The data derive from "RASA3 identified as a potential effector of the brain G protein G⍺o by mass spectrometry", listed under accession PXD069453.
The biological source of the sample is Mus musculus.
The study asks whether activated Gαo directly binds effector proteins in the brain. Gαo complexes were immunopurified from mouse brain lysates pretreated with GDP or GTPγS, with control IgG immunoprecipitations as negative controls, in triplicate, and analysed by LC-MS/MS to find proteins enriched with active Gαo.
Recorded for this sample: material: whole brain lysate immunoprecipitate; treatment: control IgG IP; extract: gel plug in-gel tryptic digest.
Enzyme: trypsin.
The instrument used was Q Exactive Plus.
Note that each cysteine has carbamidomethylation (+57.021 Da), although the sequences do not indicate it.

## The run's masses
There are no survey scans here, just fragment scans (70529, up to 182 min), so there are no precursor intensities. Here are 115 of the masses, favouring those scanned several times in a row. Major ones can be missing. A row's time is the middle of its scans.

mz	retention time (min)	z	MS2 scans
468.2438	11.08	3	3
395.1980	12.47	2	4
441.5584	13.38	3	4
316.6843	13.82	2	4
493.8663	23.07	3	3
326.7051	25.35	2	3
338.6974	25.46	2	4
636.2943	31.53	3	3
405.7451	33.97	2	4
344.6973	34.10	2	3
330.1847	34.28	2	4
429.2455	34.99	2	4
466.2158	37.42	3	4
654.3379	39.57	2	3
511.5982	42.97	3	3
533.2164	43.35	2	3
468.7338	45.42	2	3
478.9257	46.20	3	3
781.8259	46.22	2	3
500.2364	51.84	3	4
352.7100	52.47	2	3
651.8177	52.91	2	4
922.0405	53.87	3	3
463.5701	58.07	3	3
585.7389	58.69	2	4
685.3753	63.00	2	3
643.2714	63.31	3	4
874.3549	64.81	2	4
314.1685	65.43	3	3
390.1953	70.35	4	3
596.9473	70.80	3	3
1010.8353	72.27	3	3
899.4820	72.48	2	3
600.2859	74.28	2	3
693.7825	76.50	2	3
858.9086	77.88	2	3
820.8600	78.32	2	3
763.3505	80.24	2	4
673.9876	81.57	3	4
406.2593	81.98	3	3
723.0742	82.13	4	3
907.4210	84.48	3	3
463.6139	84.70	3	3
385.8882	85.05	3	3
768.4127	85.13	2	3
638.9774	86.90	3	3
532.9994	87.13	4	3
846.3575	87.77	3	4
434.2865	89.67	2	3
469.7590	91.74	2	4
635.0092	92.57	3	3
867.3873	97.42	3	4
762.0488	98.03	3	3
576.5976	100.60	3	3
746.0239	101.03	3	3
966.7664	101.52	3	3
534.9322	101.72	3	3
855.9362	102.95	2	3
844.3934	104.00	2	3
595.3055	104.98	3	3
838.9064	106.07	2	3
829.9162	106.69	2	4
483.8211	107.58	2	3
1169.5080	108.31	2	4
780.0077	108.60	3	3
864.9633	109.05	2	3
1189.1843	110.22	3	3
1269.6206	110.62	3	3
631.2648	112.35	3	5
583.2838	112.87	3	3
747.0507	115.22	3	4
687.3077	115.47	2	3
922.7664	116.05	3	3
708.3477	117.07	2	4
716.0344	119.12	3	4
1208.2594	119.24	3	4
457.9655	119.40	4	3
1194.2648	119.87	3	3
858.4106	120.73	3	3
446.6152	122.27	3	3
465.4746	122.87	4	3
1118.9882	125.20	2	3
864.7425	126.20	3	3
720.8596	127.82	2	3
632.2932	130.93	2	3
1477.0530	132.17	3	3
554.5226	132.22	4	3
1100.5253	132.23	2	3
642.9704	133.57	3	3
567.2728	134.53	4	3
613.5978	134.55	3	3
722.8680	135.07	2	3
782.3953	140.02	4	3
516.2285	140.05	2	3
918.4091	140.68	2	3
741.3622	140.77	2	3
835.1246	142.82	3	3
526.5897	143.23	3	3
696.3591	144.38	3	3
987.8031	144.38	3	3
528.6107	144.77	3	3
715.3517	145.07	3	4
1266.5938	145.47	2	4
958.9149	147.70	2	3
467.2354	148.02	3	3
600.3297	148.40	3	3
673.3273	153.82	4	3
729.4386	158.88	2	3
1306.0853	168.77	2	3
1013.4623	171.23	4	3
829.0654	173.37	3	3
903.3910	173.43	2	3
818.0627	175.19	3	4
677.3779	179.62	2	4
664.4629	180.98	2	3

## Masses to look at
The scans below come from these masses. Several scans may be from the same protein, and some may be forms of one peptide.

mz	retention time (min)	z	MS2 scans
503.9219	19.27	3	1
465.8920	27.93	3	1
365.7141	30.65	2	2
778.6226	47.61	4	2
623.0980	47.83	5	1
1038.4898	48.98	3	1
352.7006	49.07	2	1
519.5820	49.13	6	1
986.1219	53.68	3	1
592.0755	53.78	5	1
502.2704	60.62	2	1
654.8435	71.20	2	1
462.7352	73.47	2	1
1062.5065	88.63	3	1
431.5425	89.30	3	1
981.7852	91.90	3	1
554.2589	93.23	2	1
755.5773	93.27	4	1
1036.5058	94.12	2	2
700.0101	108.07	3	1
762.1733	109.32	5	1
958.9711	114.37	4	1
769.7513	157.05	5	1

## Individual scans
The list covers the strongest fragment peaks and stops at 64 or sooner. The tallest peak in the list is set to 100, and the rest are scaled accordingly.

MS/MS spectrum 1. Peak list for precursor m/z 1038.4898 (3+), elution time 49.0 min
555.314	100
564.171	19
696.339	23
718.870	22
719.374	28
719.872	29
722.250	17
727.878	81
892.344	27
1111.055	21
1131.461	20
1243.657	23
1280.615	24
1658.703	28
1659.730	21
Peaks accounted for: y4 (555.314); y12(2+) (727.878); y20(2+) (1111.055); b10 (892.344); b13 +APA (1131.461); b18 (1658.703); y12-H2O(2+) (718.870); y12-NH3(2+) (719.374); y12-NH3(2+)+i (719.872)
First choice: VASASGGSCDAPAPAPFN(deam)HRPGSHLDSHRR selected as M+1
Conf.: low, 60%
From: a variant or close relative of Drebrin (Dbn1, Q9QXS6), if the peptide is right

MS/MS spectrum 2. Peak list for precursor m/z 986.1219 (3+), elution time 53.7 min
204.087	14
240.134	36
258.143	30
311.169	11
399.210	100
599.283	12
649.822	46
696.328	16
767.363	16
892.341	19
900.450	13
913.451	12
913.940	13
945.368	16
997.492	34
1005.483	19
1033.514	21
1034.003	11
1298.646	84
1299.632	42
Peaks accounted for: y3 +SHR (399.210); y9 (1005.483); y11 +HR (1298.646); y11(2+) (649.822); y16(2+) (913.451); y18(2+) +PA (997.492); b3 +VAS (258.143); b10 (892.341); b3-H2O (240.134); b4-H2O (311.169); b8-H2O (599.283); b11-H2O (945.368)
First choice: VASASGGSCDAPAPAPFN(deam)HRPGSHLDSHR
Conf.: low, 40%
From: a variant or close relative of Drebrin (Dbn1, Q9QXS6), if the peptide is right

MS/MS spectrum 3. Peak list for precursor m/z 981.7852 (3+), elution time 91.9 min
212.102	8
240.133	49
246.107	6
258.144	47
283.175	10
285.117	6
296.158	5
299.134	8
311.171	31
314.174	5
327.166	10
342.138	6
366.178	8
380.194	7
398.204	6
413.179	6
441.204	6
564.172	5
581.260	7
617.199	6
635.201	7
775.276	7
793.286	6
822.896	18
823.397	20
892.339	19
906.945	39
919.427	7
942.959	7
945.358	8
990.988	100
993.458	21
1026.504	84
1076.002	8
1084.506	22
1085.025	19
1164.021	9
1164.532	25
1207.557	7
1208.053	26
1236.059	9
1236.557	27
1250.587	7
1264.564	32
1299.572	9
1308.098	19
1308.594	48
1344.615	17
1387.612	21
Peaks accounted for: y8 (993.458); y13(2+) (822.896); y15(2+) +PA (906.945); y17(2+) +PA (990.988); y18(2+) +A (1026.504); y20(2+) +CD (1164.021); y21(2+) +S (1207.557); y22(2+) +G (1236.059); y23(2+) +G (1264.564); y24(2+) +S (1308.098); b3 +VAS (258.144); b10 (892.339); b15 (1299.572); b3-H2O (240.133); b4-H2O (311.171); b5-H2O (398.204); b11-H2O (945.358); int. SAS (246.107); y13(2+)+i (823.397); y20(2+)+i (1164.532); y24(2+)+i (1308.594)
First choice: VASASGGSCDAPAPAPFNHRPGRPYCPF
Conf.: fairly high, 90%
From: Drebrin (Dbn1, Q9QXS6)

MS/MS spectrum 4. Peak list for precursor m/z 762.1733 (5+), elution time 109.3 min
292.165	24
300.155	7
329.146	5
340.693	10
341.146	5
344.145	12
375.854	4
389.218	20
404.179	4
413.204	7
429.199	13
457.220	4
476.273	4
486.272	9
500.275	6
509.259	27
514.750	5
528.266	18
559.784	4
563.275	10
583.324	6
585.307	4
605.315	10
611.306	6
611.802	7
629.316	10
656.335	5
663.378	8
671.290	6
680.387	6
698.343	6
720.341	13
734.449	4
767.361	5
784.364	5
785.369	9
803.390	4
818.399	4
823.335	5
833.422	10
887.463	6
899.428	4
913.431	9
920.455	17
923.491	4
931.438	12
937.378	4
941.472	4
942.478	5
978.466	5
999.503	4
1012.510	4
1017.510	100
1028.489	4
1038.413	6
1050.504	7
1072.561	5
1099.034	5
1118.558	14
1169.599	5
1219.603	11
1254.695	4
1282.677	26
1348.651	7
Peaks accounted for: y4 (476.273); y5 +E (605.315); y6 +D (720.341); y7 +L (833.422); y8 +S (920.455); y9 +P (1017.510); y9(2+) (509.259); y10 +T (1118.558); y10(2+) (559.784); y11 +T (1219.603); y12 +E (1348.651); y19(2+) (1050.504); y20(2+) +P (1099.034); b3 +ALD (300.155); b4 +E (429.199); b5 +V (528.266); b6 +T (629.316); b9 +SSQ (931.438); b10 +P (1028.489); y9-H2O (999.503); b6-H2O (611.306); b7-H2O (698.343); b8-H2O (785.369); b9-H2O (913.431); a5 (500.275); int. PPP (292.165); int. QEA (329.146); int. DEV (344.145); int. PPPP (389.218); int. TSSQ (404.179); int. PSLD (413.204); int. PPPPP (486.272); int. PPPPPP (583.324); int. PSLDEE (671.290)
First choice: ALDEVTSSQPPPPPPPPPPTQEAQETTPSLDEELSK
Conf.: high, 99%
From: Drebrin (Dbn1, Q9QXS6)

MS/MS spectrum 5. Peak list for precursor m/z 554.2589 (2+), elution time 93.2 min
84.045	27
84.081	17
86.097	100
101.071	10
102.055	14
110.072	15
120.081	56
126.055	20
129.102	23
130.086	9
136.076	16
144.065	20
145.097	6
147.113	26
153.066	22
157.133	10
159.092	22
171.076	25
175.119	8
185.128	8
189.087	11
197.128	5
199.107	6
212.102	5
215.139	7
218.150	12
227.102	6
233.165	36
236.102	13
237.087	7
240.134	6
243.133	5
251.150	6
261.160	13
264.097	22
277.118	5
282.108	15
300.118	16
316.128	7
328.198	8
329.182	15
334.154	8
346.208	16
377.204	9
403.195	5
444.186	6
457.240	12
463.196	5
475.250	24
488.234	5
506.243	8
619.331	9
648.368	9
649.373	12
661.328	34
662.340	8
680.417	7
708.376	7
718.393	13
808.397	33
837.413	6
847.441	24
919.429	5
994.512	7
Peaks accounted for: y1 +K (147.113); y2 +A (218.150); y3 +Q (346.208); y4 +E (475.250); y5 +W (661.328); y6 +F (808.397); b2 +(ac)-EQ (300.118); y1-H2O (129.102); y1-NH3 (130.086); y3-H2O (328.198); y3-NH3 (329.182); y4-H2O (457.240); y7-NH3 (919.429); b2-H2O (282.108); a1 (144.065); int. WEQ (444.186); int. FWE (463.196); E-H2O immonium (84.045); K-NH3 immonium (84.081); Q immonium (101.071); E immonium (102.055); F immonium (120.081); W immonium (159.092)
First choice: (ac)-EQFWEQAK
Conf.: fairly high, 90%
From: Drebrin (Dbn1, Q9QXS6)

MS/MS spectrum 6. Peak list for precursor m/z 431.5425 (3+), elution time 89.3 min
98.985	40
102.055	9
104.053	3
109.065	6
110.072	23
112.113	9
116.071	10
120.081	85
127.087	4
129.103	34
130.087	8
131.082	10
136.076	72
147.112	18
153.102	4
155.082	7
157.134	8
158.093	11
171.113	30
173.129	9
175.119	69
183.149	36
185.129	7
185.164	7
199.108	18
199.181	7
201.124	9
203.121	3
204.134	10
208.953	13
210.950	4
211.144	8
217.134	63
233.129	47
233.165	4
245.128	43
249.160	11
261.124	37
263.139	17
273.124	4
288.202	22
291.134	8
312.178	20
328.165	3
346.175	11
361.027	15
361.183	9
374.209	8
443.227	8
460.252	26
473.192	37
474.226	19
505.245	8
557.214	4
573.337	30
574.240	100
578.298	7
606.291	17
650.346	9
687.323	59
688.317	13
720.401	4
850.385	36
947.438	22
Peaks accounted for: none
First choice: no reliable match

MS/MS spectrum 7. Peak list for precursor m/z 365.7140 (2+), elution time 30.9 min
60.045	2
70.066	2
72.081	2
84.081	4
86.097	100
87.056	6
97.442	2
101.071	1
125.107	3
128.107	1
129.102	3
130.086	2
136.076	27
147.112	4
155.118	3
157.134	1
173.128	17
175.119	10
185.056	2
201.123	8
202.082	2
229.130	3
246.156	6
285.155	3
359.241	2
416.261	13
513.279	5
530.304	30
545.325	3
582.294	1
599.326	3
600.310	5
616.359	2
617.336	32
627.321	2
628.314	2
Peaks accounted for: y1 +R (175.119); y2 +A (246.156); y3 +L (359.241); y4 +G (416.261); y5 +N (530.304); y6 +S (617.336); b2 +LS (201.123); y2-NH3 (229.130); y5-NH3 (513.279); y6-H2O (599.326); y6-NH3 (600.310); a2 (173.128); int. SN (202.082); int. NGL (285.155); S immonium (60.045); L/I immonium (86.097); N immonium (87.056)
First choice: LSNGLAR
Conf.: high, 99%
From: Drebrin (Dbn1, Q9QXS6)

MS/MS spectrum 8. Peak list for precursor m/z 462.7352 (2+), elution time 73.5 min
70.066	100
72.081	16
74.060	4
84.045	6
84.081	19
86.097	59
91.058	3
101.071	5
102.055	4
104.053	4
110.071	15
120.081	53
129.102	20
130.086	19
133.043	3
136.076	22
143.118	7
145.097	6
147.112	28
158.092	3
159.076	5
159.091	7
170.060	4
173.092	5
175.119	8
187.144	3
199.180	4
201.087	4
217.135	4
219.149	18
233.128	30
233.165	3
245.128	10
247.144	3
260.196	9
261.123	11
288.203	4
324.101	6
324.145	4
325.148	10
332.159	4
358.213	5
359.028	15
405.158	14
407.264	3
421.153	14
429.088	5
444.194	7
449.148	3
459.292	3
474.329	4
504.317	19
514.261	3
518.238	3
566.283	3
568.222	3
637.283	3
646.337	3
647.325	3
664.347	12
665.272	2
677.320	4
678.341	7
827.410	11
Peaks accounted for: y1 +K (147.112); y2 +I (260.196); y3 +F (407.264); y4 +P (504.317); y5 +C (664.347); y6 +Y (827.410); b2 +PY (261.123); b3 +C (421.153); b5 +PF (665.272); y1-H2O (129.102); y1-NH3 (130.086); y5-NH3 (647.325); a2 (233.128); a5 (637.283); int. PF-CO (217.135); int. PF (245.128); int. YC (324.101); int. PFI (358.213); int. CPF (405.158); int. CPFI (518.238); int. YCPF (568.222); P immonium (70.066); K-NH3 immonium (84.081); L/I immonium (86.097); F immonium (120.081); C(cam) immonium (133.043); Y immonium (136.076)
First choice: PYCPFIK
Conf.: high, 99%
From: Drebrin (Dbn1, Q9QXS6)

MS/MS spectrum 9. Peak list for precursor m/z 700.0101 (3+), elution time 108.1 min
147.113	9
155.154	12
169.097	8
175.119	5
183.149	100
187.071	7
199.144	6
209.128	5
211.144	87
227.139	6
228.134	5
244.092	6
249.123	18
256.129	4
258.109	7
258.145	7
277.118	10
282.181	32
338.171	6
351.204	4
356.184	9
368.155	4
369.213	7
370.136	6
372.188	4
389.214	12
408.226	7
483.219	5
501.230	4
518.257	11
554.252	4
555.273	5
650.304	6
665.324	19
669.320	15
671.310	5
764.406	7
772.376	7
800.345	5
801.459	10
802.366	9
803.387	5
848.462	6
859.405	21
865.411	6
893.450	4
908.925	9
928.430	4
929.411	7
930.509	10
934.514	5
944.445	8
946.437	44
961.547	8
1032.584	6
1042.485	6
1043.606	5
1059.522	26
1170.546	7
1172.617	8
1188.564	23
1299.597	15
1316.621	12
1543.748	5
Peaks accounted for: y1 +K (147.113); y3 +NQ (389.214); y4 +E (518.257); y5 +F (665.324); y7 +GH (859.405); y8 +S (946.437); y9 +L (1059.522); y10 +E (1188.564); y11 +Q (1316.621); y14 +GGL (1543.748); y14(2+) (772.376); y16(2+) +GE (865.411); y17(2+) +S (908.925); y18(2+) +A (944.445); b2 +(+26)-LA (211.144); b3 +A (282.181); b4 +S (369.213); b6 +GE (555.273); b8 +GG (669.320); y2-NH3 (258.145); y3-NH3 (372.188); y4-NH3 (501.230); y8-H2O (928.430); y8-NH3 (929.411); y10-H2O (1170.546); y11-NH3 (1299.597); y11-NH3(2+) (650.304); b4-H2O (351.204); b5-H2O (408.226); a2 (183.149); int. GE (187.071); int. GGL (228.134); int. EN (244.092); int. FE-CO (249.123); int. QE (258.109); int. FE (277.118)
First choice: (+26)-LAASGEGGLQELSGHFENQK
Conf.: fairly high, 85%
From: Drebrin (Dbn1, Q9QXS6)

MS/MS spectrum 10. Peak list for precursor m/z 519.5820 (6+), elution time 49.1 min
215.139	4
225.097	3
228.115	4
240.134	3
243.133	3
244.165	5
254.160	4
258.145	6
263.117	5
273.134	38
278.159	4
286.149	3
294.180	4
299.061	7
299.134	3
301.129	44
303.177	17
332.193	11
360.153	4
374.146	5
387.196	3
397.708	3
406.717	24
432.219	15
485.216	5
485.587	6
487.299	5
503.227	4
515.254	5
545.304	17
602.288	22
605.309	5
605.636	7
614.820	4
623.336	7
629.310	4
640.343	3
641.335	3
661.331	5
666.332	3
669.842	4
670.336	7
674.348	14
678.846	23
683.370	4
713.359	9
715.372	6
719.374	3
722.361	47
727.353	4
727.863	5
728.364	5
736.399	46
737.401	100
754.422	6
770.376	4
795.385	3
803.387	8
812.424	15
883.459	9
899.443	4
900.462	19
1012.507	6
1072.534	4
Peaks accounted for: y4(2+) (278.159); y5 +D (670.336); y12(3+) (485.587); y15(3+) +PFN(deam) (605.309); y17(3+) +PA (661.331); b3 +VAS (258.145); b3-H2O (240.134)
First choice: VASASGGSCDAPAPAPFN(deam)HRPGSHLDSHRR
Conf.: very low, 30%
Lower-ranked matches: VASASGGSCDAPAPAPFNHRPGSHLDSHRR selected as M+1 (very low, 5%)
From: a variant or close relative of Drebrin (Dbn1, Q9QXS6), if the peptide is right

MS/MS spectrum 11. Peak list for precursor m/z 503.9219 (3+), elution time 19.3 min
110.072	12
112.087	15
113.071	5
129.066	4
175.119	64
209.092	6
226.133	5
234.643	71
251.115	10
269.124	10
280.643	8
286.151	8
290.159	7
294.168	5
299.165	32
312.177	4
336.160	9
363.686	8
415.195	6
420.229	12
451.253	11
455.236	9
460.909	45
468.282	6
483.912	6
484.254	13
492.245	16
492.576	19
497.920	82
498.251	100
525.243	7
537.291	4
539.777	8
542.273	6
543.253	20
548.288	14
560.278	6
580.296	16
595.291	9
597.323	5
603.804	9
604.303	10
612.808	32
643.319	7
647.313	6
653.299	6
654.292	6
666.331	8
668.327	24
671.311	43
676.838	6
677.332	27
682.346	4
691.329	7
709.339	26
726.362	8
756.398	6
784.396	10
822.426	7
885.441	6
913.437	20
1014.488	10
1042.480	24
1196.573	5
Peaks accounted for: y1 +R (175.119); y3 +HR (468.282); y3(2+) (234.643); y4 +E (597.323); y4(2+) (299.165); y5 +E (726.362); y5(2+) (363.686); y6(2+) +I (420.229); y7(2+) +Q (484.254); y8(2+) +Q (548.288); y9(2+) +E (612.808); y10(3+) +R (460.909); b2 +ER (286.151); b3 +E (415.195); b4 +Q (543.253); b5 +Q (671.311); b5(2+) (336.160); b6 +I (784.396); b7 +E (913.437); b8 +E (1042.480); b10(2+) +HR (668.327); y3-NH3 (451.253); y3-NH3(2+) (226.133); y4-NH3 (580.296); y4-H2O(2+) (290.159); y5-NH3 (709.339); y6-NH3 (822.426); y8-NH3(2+) (539.777); y9-H2O(2+) (603.804); y10-NH3(2+) (682.346); b2-NH3 (269.124); b4-H2O (525.243); b5-H2O (653.299); a5 (643.319); a6 (756.398); a7 (885.441); a8 (1014.488); p-H2O(3+) (497.920); p-NH3(3+) (498.251); int. HR (294.168); int. REQQ (542.273); H immonium (110.072); R-NH3 immonium (112.087); y9-H2O(2+)+i (604.303)
First choice: EREQQIEEHRR
Conf.: high, 99%
From: Drebrin (Dbn1, Q9QXS6)

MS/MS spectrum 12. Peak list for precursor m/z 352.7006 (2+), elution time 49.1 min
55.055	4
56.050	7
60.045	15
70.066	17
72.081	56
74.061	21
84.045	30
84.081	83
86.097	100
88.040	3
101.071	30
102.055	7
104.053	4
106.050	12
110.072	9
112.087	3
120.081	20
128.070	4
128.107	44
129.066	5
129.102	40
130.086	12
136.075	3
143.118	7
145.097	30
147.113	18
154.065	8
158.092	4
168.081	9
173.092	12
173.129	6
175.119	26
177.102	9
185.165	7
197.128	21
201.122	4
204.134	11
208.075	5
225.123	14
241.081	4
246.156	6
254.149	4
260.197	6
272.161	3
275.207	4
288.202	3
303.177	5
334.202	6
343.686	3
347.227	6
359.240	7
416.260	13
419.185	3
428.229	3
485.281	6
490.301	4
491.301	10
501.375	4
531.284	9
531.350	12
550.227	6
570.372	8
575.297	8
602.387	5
Peaks accounted for: none
First choice: no peptide assigned

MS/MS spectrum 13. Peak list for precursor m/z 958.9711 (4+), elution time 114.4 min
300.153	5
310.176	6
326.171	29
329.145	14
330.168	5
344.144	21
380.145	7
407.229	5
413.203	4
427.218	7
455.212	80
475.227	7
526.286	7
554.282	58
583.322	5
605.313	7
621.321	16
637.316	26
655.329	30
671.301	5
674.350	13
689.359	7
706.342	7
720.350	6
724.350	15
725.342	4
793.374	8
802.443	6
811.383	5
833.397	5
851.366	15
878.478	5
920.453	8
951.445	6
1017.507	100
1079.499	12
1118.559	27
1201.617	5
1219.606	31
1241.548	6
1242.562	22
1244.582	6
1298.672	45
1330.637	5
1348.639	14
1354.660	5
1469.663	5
Peaks accounted for: y5 (605.313); y8 +SLD (920.453); y9 +P (1017.507); y10 +T (1118.559); y11 +T (1219.606); y12 +E (1348.639); b3 +(+26)-ALD (326.171); b4 +E (455.212); b5 +V (554.282); b6 +T (655.329); y12-H2O (1330.637); b6-H2O (637.316); b7-H2O (724.350); b8-H2O (811.383); a4 (427.218); a5 (526.286); int. TTP (300.153); int. QEA (329.145); int. EVT (330.168); int. DEV (344.144); int. PSLD (413.203); int. PPPPPP (583.322)
First choice: (+26)-ALDEVTSSQPPPPPPPPPPTQEAQETTPSLDEELSK
Conf.: low, 40%
From: Drebrin (Dbn1, Q9QXS6), if the peptide is right

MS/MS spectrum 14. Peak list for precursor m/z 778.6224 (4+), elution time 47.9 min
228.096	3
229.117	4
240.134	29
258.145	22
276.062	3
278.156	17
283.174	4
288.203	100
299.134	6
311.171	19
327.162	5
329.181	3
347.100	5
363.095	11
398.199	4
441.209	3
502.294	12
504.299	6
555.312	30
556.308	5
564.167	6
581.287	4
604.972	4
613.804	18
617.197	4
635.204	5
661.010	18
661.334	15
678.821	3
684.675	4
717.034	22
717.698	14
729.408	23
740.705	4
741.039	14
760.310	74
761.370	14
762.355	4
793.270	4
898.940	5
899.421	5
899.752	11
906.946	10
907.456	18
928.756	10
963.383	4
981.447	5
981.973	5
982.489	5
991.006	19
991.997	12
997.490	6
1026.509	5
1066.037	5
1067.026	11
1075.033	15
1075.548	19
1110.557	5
Peaks accounted for: y4 (555.312); y4(2+) (278.156); y10(2+) (581.287); y15(2+) (906.946); y15(3+) (604.972); y17(2+) +PA (991.006); y17(3+) (661.010); y18(2+) +A (1026.509); y18(3+) (684.675); y19(2+) +P (1075.033); y19(3+) (717.034); y20(2+) +A (1110.557); y20(3+) (740.705); y25(3+) (899.421); b3 +VAS (258.145); b4 +A (329.181); b11 (963.383); y5-NH3(2+) (327.162); y17-NH3(2+) (982.489); y19-H2O(2+) (1066.037); b3-H2O (240.134); b4-H2O (311.171); b5-H2O (398.199); int. CDA (347.100); int. SCD (363.095); y25(3+)+i (899.752)
First choice: VASASGGSCDAPAPAPFNHRPGSHLDSHRR
Conf.: fairly high, 90%
From: a variant or close relative of Drebrin (Dbn1, Q9QXS6)

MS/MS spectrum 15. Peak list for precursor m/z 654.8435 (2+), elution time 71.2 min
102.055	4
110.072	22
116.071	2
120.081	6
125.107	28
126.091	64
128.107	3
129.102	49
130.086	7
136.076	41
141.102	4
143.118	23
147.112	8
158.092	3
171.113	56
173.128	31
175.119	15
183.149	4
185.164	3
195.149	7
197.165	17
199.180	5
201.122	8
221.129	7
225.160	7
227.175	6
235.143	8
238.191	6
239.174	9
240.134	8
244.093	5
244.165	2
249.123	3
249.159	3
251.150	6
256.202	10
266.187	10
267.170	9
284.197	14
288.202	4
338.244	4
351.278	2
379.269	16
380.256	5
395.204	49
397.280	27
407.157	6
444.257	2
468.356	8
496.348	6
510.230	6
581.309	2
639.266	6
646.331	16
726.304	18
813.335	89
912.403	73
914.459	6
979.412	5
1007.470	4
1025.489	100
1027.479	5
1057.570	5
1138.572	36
Peaks accounted for: y1 +K (147.112); y2 +P (244.165); y8 (912.403); y9 +I (1025.489); y10 +I (1138.572); b2 +GI (171.113); b3 +I (284.197); b4 +I (397.280); y1-H2O (129.102); y1-NH3 (130.086); y9-H2O (1007.470); b3-H2O (266.187); b4-H2O (379.269); a2 (143.118); a3 (256.202); p-NH3(2+) (646.331); int. II-CO (199.180); int. II (227.175); E immonium (102.055); H immonium (110.072)
First choice: GIIIETEGDHPK
Conf.: fairly high, 90%
From: Sodium/calcium exchanger 3 (Slc8a3, S4R2P9)

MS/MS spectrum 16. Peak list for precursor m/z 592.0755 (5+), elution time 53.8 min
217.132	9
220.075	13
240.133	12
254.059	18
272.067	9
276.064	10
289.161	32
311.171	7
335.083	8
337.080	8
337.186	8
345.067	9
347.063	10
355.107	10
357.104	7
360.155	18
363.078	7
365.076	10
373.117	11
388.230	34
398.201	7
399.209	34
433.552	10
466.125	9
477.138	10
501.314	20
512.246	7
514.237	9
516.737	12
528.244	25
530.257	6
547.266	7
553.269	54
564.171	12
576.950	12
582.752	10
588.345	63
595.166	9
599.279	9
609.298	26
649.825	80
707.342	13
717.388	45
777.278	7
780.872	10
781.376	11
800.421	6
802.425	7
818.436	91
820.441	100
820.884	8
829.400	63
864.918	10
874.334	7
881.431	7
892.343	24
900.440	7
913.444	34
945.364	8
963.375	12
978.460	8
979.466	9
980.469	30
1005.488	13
Against scan 14, this peptide measures about 155.12 Da lighter. Shared peaks include that scan's b11. Shifted by that mass, divided by the ion's charge: scan 14's y15(2+) to 829.400 (y14(2+) here), y15(3+) to 553.269 (y14(3+) here), y17(2+) to 913.444 (y16(2+) here), y17(3+) to 609.298 (y16(3+) here).
Peaks accounted for: y3 +SHR (399.209); y4 +D (514.237); y9 (1005.488); y11(2+) +HR (649.825); y11(3+) (433.552); y12(2+) +N(deam) (707.342); y13(2+) +F (780.872); y14(2+) +P (829.400); y14(3+) (553.269); y15(2+) +A (864.918); y15(3+) (576.950); y16(2+) +P (913.444); y16(3+) (609.298); b7 (530.257); b10 +SCD (892.343); b11 +A (963.375); y14-NH3(2+) (820.884); b3-H2O (240.133); b4-H2O (311.171); b5-H2O (398.201); b7-H2O (512.246); b8-H2O (599.279); b10-H2O (874.334); b11-H2O (945.364); int. APAP (337.186); int. PFN(deam) (360.155); int. PAPFN(deam) (528.244); y13(2+)+i (781.376)
First choice: VASASGGSCDAPAPAPFN(deam)HRPGSHLDSHR
Conf.: medium, 80%
Lower-ranked matches: VASASGGSCDAPAPAPFNHR(cit)PGSHLDSHR (very low, 10%)
From: a variant or close relative of Drebrin (Dbn1, Q9QXS6)

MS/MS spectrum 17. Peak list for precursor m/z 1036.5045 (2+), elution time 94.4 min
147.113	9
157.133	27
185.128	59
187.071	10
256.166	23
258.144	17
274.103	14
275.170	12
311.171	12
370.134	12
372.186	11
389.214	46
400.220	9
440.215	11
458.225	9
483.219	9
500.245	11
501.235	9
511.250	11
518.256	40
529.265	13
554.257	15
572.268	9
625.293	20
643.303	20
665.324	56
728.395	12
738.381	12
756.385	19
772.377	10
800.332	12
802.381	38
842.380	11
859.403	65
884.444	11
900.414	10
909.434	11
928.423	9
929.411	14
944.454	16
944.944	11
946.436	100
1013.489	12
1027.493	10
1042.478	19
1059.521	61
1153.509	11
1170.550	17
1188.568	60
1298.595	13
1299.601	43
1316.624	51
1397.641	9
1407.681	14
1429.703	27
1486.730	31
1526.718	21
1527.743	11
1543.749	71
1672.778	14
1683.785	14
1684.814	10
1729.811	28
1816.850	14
Compared with scan 9, the neutral mass is about 26.01 Da lighter. Shared peaks include scan 9's y7, y8, y9, y10, y11, y14, y14(2+) and y18(2+). Moved by the same mass: that scan's b2 to 185.128, b3 to 256.166, b6 to 529.265, b8 to 643.303.
Peaks accounted for: y1 +K (147.113); y2 +Q (275.170); y3 +N (389.214); y4 +E (518.256); y5 +F (665.324); y6 +H (802.381); y7 +G (859.403); y8 +S (946.436); y9 +L (1059.521); y10 +E (1188.568); y11 +Q (1316.624); y12 +L (1429.703); y13 +G (1486.730); y14 +G (1543.749); y14(2+) (772.377); y15 +E (1672.778); y16 +G (1729.811); y17 +S (1816.850); y18(2+) +A (944.454); b2 +LA (185.128); b3 +A (256.166); b5 +SG (400.220); b6 +E (529.265); b8 +GG (643.303); b9 +L (756.385); b10 +Q (884.444); b11 +E (1013.489); b15 (1407.681); b17 +FE (1683.785); y2-NH3 (258.144); y3-NH3 (372.186); y4-H2O (500.245); y4-NH3 (501.235); y7-NH3 (842.380); y8-H2O (928.423); y8-NH3 (929.411); y10-H2O (1170.550); y11-NH3 (1299.601); y14-NH3 (1526.718); y17-NH3(2+) (900.414); b6-H2O (511.250); b8-H2O (625.293); b9-H2O (738.381); a2 (157.133); a9 (728.395); p-H2O(2+) (1027.493); int. GE (187.071); int. SGE (274.103); int. QELS (458.225)
First choice: LAASGEGGLQELSGHFENQK
Conf.: high, 99%
From: Drebrin (Dbn1, Q9QXS6)

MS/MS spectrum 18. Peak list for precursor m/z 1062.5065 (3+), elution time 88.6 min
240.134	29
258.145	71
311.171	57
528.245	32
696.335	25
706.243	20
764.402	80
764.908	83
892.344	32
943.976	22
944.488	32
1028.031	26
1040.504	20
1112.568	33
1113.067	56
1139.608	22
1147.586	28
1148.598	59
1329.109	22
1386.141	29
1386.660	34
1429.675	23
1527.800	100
Relative to scan 3, the neutral mass is about 242.16 Da heavier. The peaks in common include scan 3's b3 and b10. Moved by the same mass, divided by the ion's charge: that scan's y13(2+) to 943.976 (y15(2+) here), y15(2+) to 1028.031 (y17(2+) here), y18(2+) to 1147.586 (y20(2+) here).
Peaks accounted for: y12 (1527.800); y12(2+) (764.402); y15(2+) +PFN(deam) (943.976); y17(2+) +PA (1028.031); y20(2+) +APA (1147.586); b3 +VAS (258.145); b10 (892.344); b3-H2O (240.134); b4-H2O (311.171); int. PAPFN(deam) (528.245); y12(2+)+i (764.908)
First choice: VASASGGSCDAPAPAPFN(deam)HRPGRPYCPFIK
Conf.: low, 60%
From: Drebrin (Dbn1, Q9QXS6), if the peptide is right

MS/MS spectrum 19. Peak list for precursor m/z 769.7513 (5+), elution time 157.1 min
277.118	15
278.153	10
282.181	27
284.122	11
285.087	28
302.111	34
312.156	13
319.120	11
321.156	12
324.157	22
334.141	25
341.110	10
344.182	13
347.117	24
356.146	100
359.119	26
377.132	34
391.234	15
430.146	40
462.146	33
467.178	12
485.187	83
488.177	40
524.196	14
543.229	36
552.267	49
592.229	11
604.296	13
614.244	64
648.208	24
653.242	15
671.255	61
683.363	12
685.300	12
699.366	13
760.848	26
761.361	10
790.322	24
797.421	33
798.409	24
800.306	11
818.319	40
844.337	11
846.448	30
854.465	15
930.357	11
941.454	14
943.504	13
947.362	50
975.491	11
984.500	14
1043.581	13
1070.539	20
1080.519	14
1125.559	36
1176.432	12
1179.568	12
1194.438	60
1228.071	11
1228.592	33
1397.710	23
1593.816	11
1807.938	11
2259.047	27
Peaks accounted for: y4 (377.132); y5 +F (524.196); y11 (1194.438); b4 (391.234); b12(2+) (683.363); b14 +ID (1593.816); b14(2+) (797.421); b16 +IT (1807.938); b17(2+) +C (984.500); b21(2+) (1228.071); y4-H2O (359.119); y11-H2O (1176.432); b17-H2O(2+) (975.491)
First choice: VPPPVFYNKPPEIDITCWDADPVPEEEEGFEGGD
Conf.: fairly high, 90%
From: Drebrin (Dbn1, Q9QXS6)

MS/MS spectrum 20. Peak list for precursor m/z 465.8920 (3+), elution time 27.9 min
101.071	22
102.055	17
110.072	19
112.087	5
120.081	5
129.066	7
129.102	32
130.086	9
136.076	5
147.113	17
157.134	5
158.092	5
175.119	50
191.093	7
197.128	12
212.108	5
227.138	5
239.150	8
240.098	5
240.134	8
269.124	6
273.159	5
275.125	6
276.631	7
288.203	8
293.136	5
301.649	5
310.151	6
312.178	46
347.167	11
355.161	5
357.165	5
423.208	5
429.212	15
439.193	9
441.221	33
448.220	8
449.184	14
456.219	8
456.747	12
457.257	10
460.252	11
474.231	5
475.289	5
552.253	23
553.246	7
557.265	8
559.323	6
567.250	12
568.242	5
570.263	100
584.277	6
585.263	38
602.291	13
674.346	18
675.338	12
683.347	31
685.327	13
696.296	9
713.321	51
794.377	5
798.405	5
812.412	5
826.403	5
Peaks accounted for: y1 +R (175.119); y2 +H (312.178); y3 +E (441.221); y4 +E (570.263); y5 +I (683.347); b4 (585.263); b4(2+) (293.136); b5 +Q (713.321); b5(2+) (357.165); b6 +I (826.403); y1-NH3 (158.092); y3-H2O (423.208); y3-H2O(2+) (212.108); y4-H2O (552.253); y4-H2O(2+) (276.631); y6-NH3 (794.377); b2-H2O (310.151); b3-H2O (439.193); b4-H2O (567.250); b5-NH3 (696.296); a3 (429.212); a4 (557.265); a5 (685.327); Q immonium (101.071); E immonium (102.055); H immonium (110.072); R-NH3 immonium (112.087)
First choice: (ac)-EREQQIEEHR
Conf.: fairly high, 85%
From: Drebrin (Dbn1, Q9QXS6)

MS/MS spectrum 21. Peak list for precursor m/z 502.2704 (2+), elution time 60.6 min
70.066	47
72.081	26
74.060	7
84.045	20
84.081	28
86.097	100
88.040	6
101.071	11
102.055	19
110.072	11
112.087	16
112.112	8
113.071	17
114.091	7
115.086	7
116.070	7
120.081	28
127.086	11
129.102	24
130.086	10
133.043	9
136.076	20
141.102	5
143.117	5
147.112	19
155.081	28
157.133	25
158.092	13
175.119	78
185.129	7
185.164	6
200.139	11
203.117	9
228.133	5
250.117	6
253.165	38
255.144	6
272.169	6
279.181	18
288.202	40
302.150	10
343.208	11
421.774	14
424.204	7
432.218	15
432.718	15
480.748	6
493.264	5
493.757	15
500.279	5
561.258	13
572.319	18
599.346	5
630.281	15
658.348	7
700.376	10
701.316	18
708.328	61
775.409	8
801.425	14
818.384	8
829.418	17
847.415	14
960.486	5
Peaks accounted for: y1 +R (175.119); y3 +QE (432.218); y4 +E (561.258); y5 +F (708.328); y6(2+) +R (432.718); b4 (572.319); b5 +Q (700.376); b6 +E (829.418); y1-NH3 (158.092); y6-NH3(2+) (424.204); b2-NH3 (279.181); a1 (112.112); a6 (801.425); p-H2O(2+) (493.264); p-NH3(2+) (493.757); E-H2O immonium (84.045); L/I immonium (86.097); Q immonium (101.071); E immonium (102.055); R-NH3 immonium (112.087); F immonium (120.081)
First choice: (+26)-LRFEQER
Conf.: fairly high, 85%
From: Drebrin (Dbn1, Q9QXS6) (or a close relative)

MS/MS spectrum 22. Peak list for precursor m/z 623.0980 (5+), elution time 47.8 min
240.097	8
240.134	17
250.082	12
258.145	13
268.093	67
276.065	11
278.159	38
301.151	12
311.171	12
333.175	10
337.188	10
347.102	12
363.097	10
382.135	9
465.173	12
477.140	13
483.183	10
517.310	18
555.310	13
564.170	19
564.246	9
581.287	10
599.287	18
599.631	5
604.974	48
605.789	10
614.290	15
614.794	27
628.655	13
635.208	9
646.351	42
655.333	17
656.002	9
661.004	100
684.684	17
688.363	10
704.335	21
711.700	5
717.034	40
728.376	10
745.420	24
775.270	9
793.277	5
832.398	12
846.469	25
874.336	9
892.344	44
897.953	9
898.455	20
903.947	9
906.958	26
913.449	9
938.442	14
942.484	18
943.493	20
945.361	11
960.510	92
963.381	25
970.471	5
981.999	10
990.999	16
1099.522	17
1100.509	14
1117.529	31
Same neutral mass as scan 14, in a different charge state and at about the same time. Recurring here: scan 14's y4, y4(2+), y15(2+), y15(3+), y17(2+), y17(3+), y18(3+) and y19(3+).
Peaks accounted for: y4 (555.310); y4(2+) (278.159); y15(2+) (906.958); y15(3+) (604.974); y16(2+) +A (942.484); y16(3+) (628.655); y17(2+) +P (990.999); y17(3+) (661.004); y18(3+) +A (684.684); y19(3+) +P (717.034); y22(3+) +CDA (832.398); b3 +VAS (258.145); b10 (892.344); b11 +A (963.381); y15-H2O(2+) (897.953); y17-H2O(2+) (981.999); b3-H2O (240.134); b4-H2O (311.171); b10-H2O (874.336); int. CD (276.065); int. APAP (337.188); int. CDA (347.102); int. SCD (363.097)
First choice: VASASGGSCDAPAPAPFNHRPGSHLDSHRR
Conf.: fairly high, 90%
From: a variant or close relative of Drebrin (Dbn1, Q9QXS6)

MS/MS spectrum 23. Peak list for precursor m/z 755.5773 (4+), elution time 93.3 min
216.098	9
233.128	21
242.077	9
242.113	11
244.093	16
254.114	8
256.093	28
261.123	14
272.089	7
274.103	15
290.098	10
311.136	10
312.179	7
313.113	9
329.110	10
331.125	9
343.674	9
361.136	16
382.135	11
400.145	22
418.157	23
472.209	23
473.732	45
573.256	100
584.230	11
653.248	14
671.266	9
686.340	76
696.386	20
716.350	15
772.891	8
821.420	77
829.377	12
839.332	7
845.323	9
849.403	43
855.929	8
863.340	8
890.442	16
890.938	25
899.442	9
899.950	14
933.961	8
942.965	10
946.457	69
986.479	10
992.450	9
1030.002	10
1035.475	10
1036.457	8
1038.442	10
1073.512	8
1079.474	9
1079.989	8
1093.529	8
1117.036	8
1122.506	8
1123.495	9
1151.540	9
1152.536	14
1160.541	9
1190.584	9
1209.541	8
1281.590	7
Peaks accounted for: y2 +HR (312.179); y3 +C (472.209); y4 +T (573.256); y5 +I (686.340); y5(2+) (343.674); y6 +Y (849.403); y7 +P (946.457); y7(2+) (473.732); y8 +F (1093.529); y9 +P (1190.584); y12(2+) +PRT (772.891); y13(2+) +P (821.420); y17(2+) (1035.475); y19(2+) +SS (1122.506); y21(2+) +SS (1209.541); b3 +ASD (274.103); b4 +S (361.136); b5 +G (418.157); b10 (863.340); y14-H3PO4(2+) (855.929); y15-H3PO4(2+) (899.442); y16-H3PO4(2+) (942.965); y17-H3PO4(2+) (986.479); y18-H3PO4(2+) (1030.002); y19-H3PO4(2+) (1073.512); y20-H3PO4(2+) (1117.036); y21-H3PO4(2+) (1160.541); b3-H2O (256.093); b5-H2O (400.145); b7-H2O (584.230); b8-H2O (671.266); b10-H2O (845.323); int. PY-CO (233.128); int. SGP (242.113); int. PY (261.123); int. SDS-H2O (272.089); int. SDS (290.098); int. PPRTPF (696.386); y15-H3PO4(2+)+i (899.950)
First choice: ASDSGPSSSSSSSSS(ph)PPRTPFPYITCHR
Conf.: fairly high, 95%
From: Drebrin (Dbn1, Q9QXS6)

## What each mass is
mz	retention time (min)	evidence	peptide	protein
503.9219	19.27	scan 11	EREQQIEEHRR	Dbn1
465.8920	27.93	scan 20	(ac)-EREQQIEEHR	Dbn1
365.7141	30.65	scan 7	LSNGLAR	Dbn1
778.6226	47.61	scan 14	VASASGGSCDAPAPAPFNHRPGSHLDSHRR	a variant or close relative of Dbn1
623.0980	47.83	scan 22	VASASGGSCDAPAPAPFNHRPGSHLDSHRR	a variant or close relative of Dbn1
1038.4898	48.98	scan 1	VASASGGSCDAPAPAPFN(deam)HRPGSHLDSHRR selected as M+1 (uncertain)	a variant or close relative of Dbn1, if the peptide is right
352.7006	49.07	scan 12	unknown	-
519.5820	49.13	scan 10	VASASGGSCDAPAPAPFN(deam)HRPGSHLDSHRR (only a guess)	a variant or close relative of Dbn1, if the peptide is right
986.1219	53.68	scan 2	VASASGGSCDAPAPAPFN(deam)HRPGSHLDSHR (only a guess)	a variant or close relative of Dbn1, if the peptide is right
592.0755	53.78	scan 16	VASASGGSCDAPAPAPFN(deam)HRPGSHLDSHR (site uncertain)	a variant or close relative of Dbn1
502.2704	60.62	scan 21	(+26)-LRFEQER	Dbn1 (or a close relative)
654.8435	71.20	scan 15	GIIIETEGDHPK	Slc8a3
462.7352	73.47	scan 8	PYCPFIK	Dbn1
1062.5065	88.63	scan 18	VASASGGSCDAPAPAPFN(deam)HRPGRPYCPFIK (uncertain)	Dbn1, if the peptide is right
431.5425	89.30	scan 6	unknown	-
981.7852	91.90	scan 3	VASASGGSCDAPAPAPFNHRPGRPYCPF	Dbn1
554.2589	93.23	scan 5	(ac)-EQFWEQAK	Dbn1
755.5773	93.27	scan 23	ASDSGPSSSSSSSSS(ph)PPRTPFPYITCHR	Dbn1
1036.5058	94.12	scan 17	LAASGEGGLQELSGHFENQK	Dbn1
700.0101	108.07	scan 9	(+26)-LAASGEGGLQELSGHFENQK	Dbn1
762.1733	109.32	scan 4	ALDEVTSSQPPPPPPPPPPTQEAQETTPSLDEELSK	Dbn1
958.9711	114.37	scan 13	(+26)-ALDEVTSSQPPPPPPPPPPTQEAQETTPSLDEELSK (only a guess)	Dbn1, if the peptide is right
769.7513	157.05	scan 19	VPPPVFYNKPPEIDITCWDADPVPEEEEGFEGGD	Dbn1

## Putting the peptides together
- Scans 3, 4, 5, 7, 8, 9, 11, 14, 16, 17, 19, 20, 21, 22 and 23: 13 peptides of Drebrin (Dbn1, Q9QXS6) or of its close relatives. Scans 1, 2, 10, 13 and 18 may belong here too.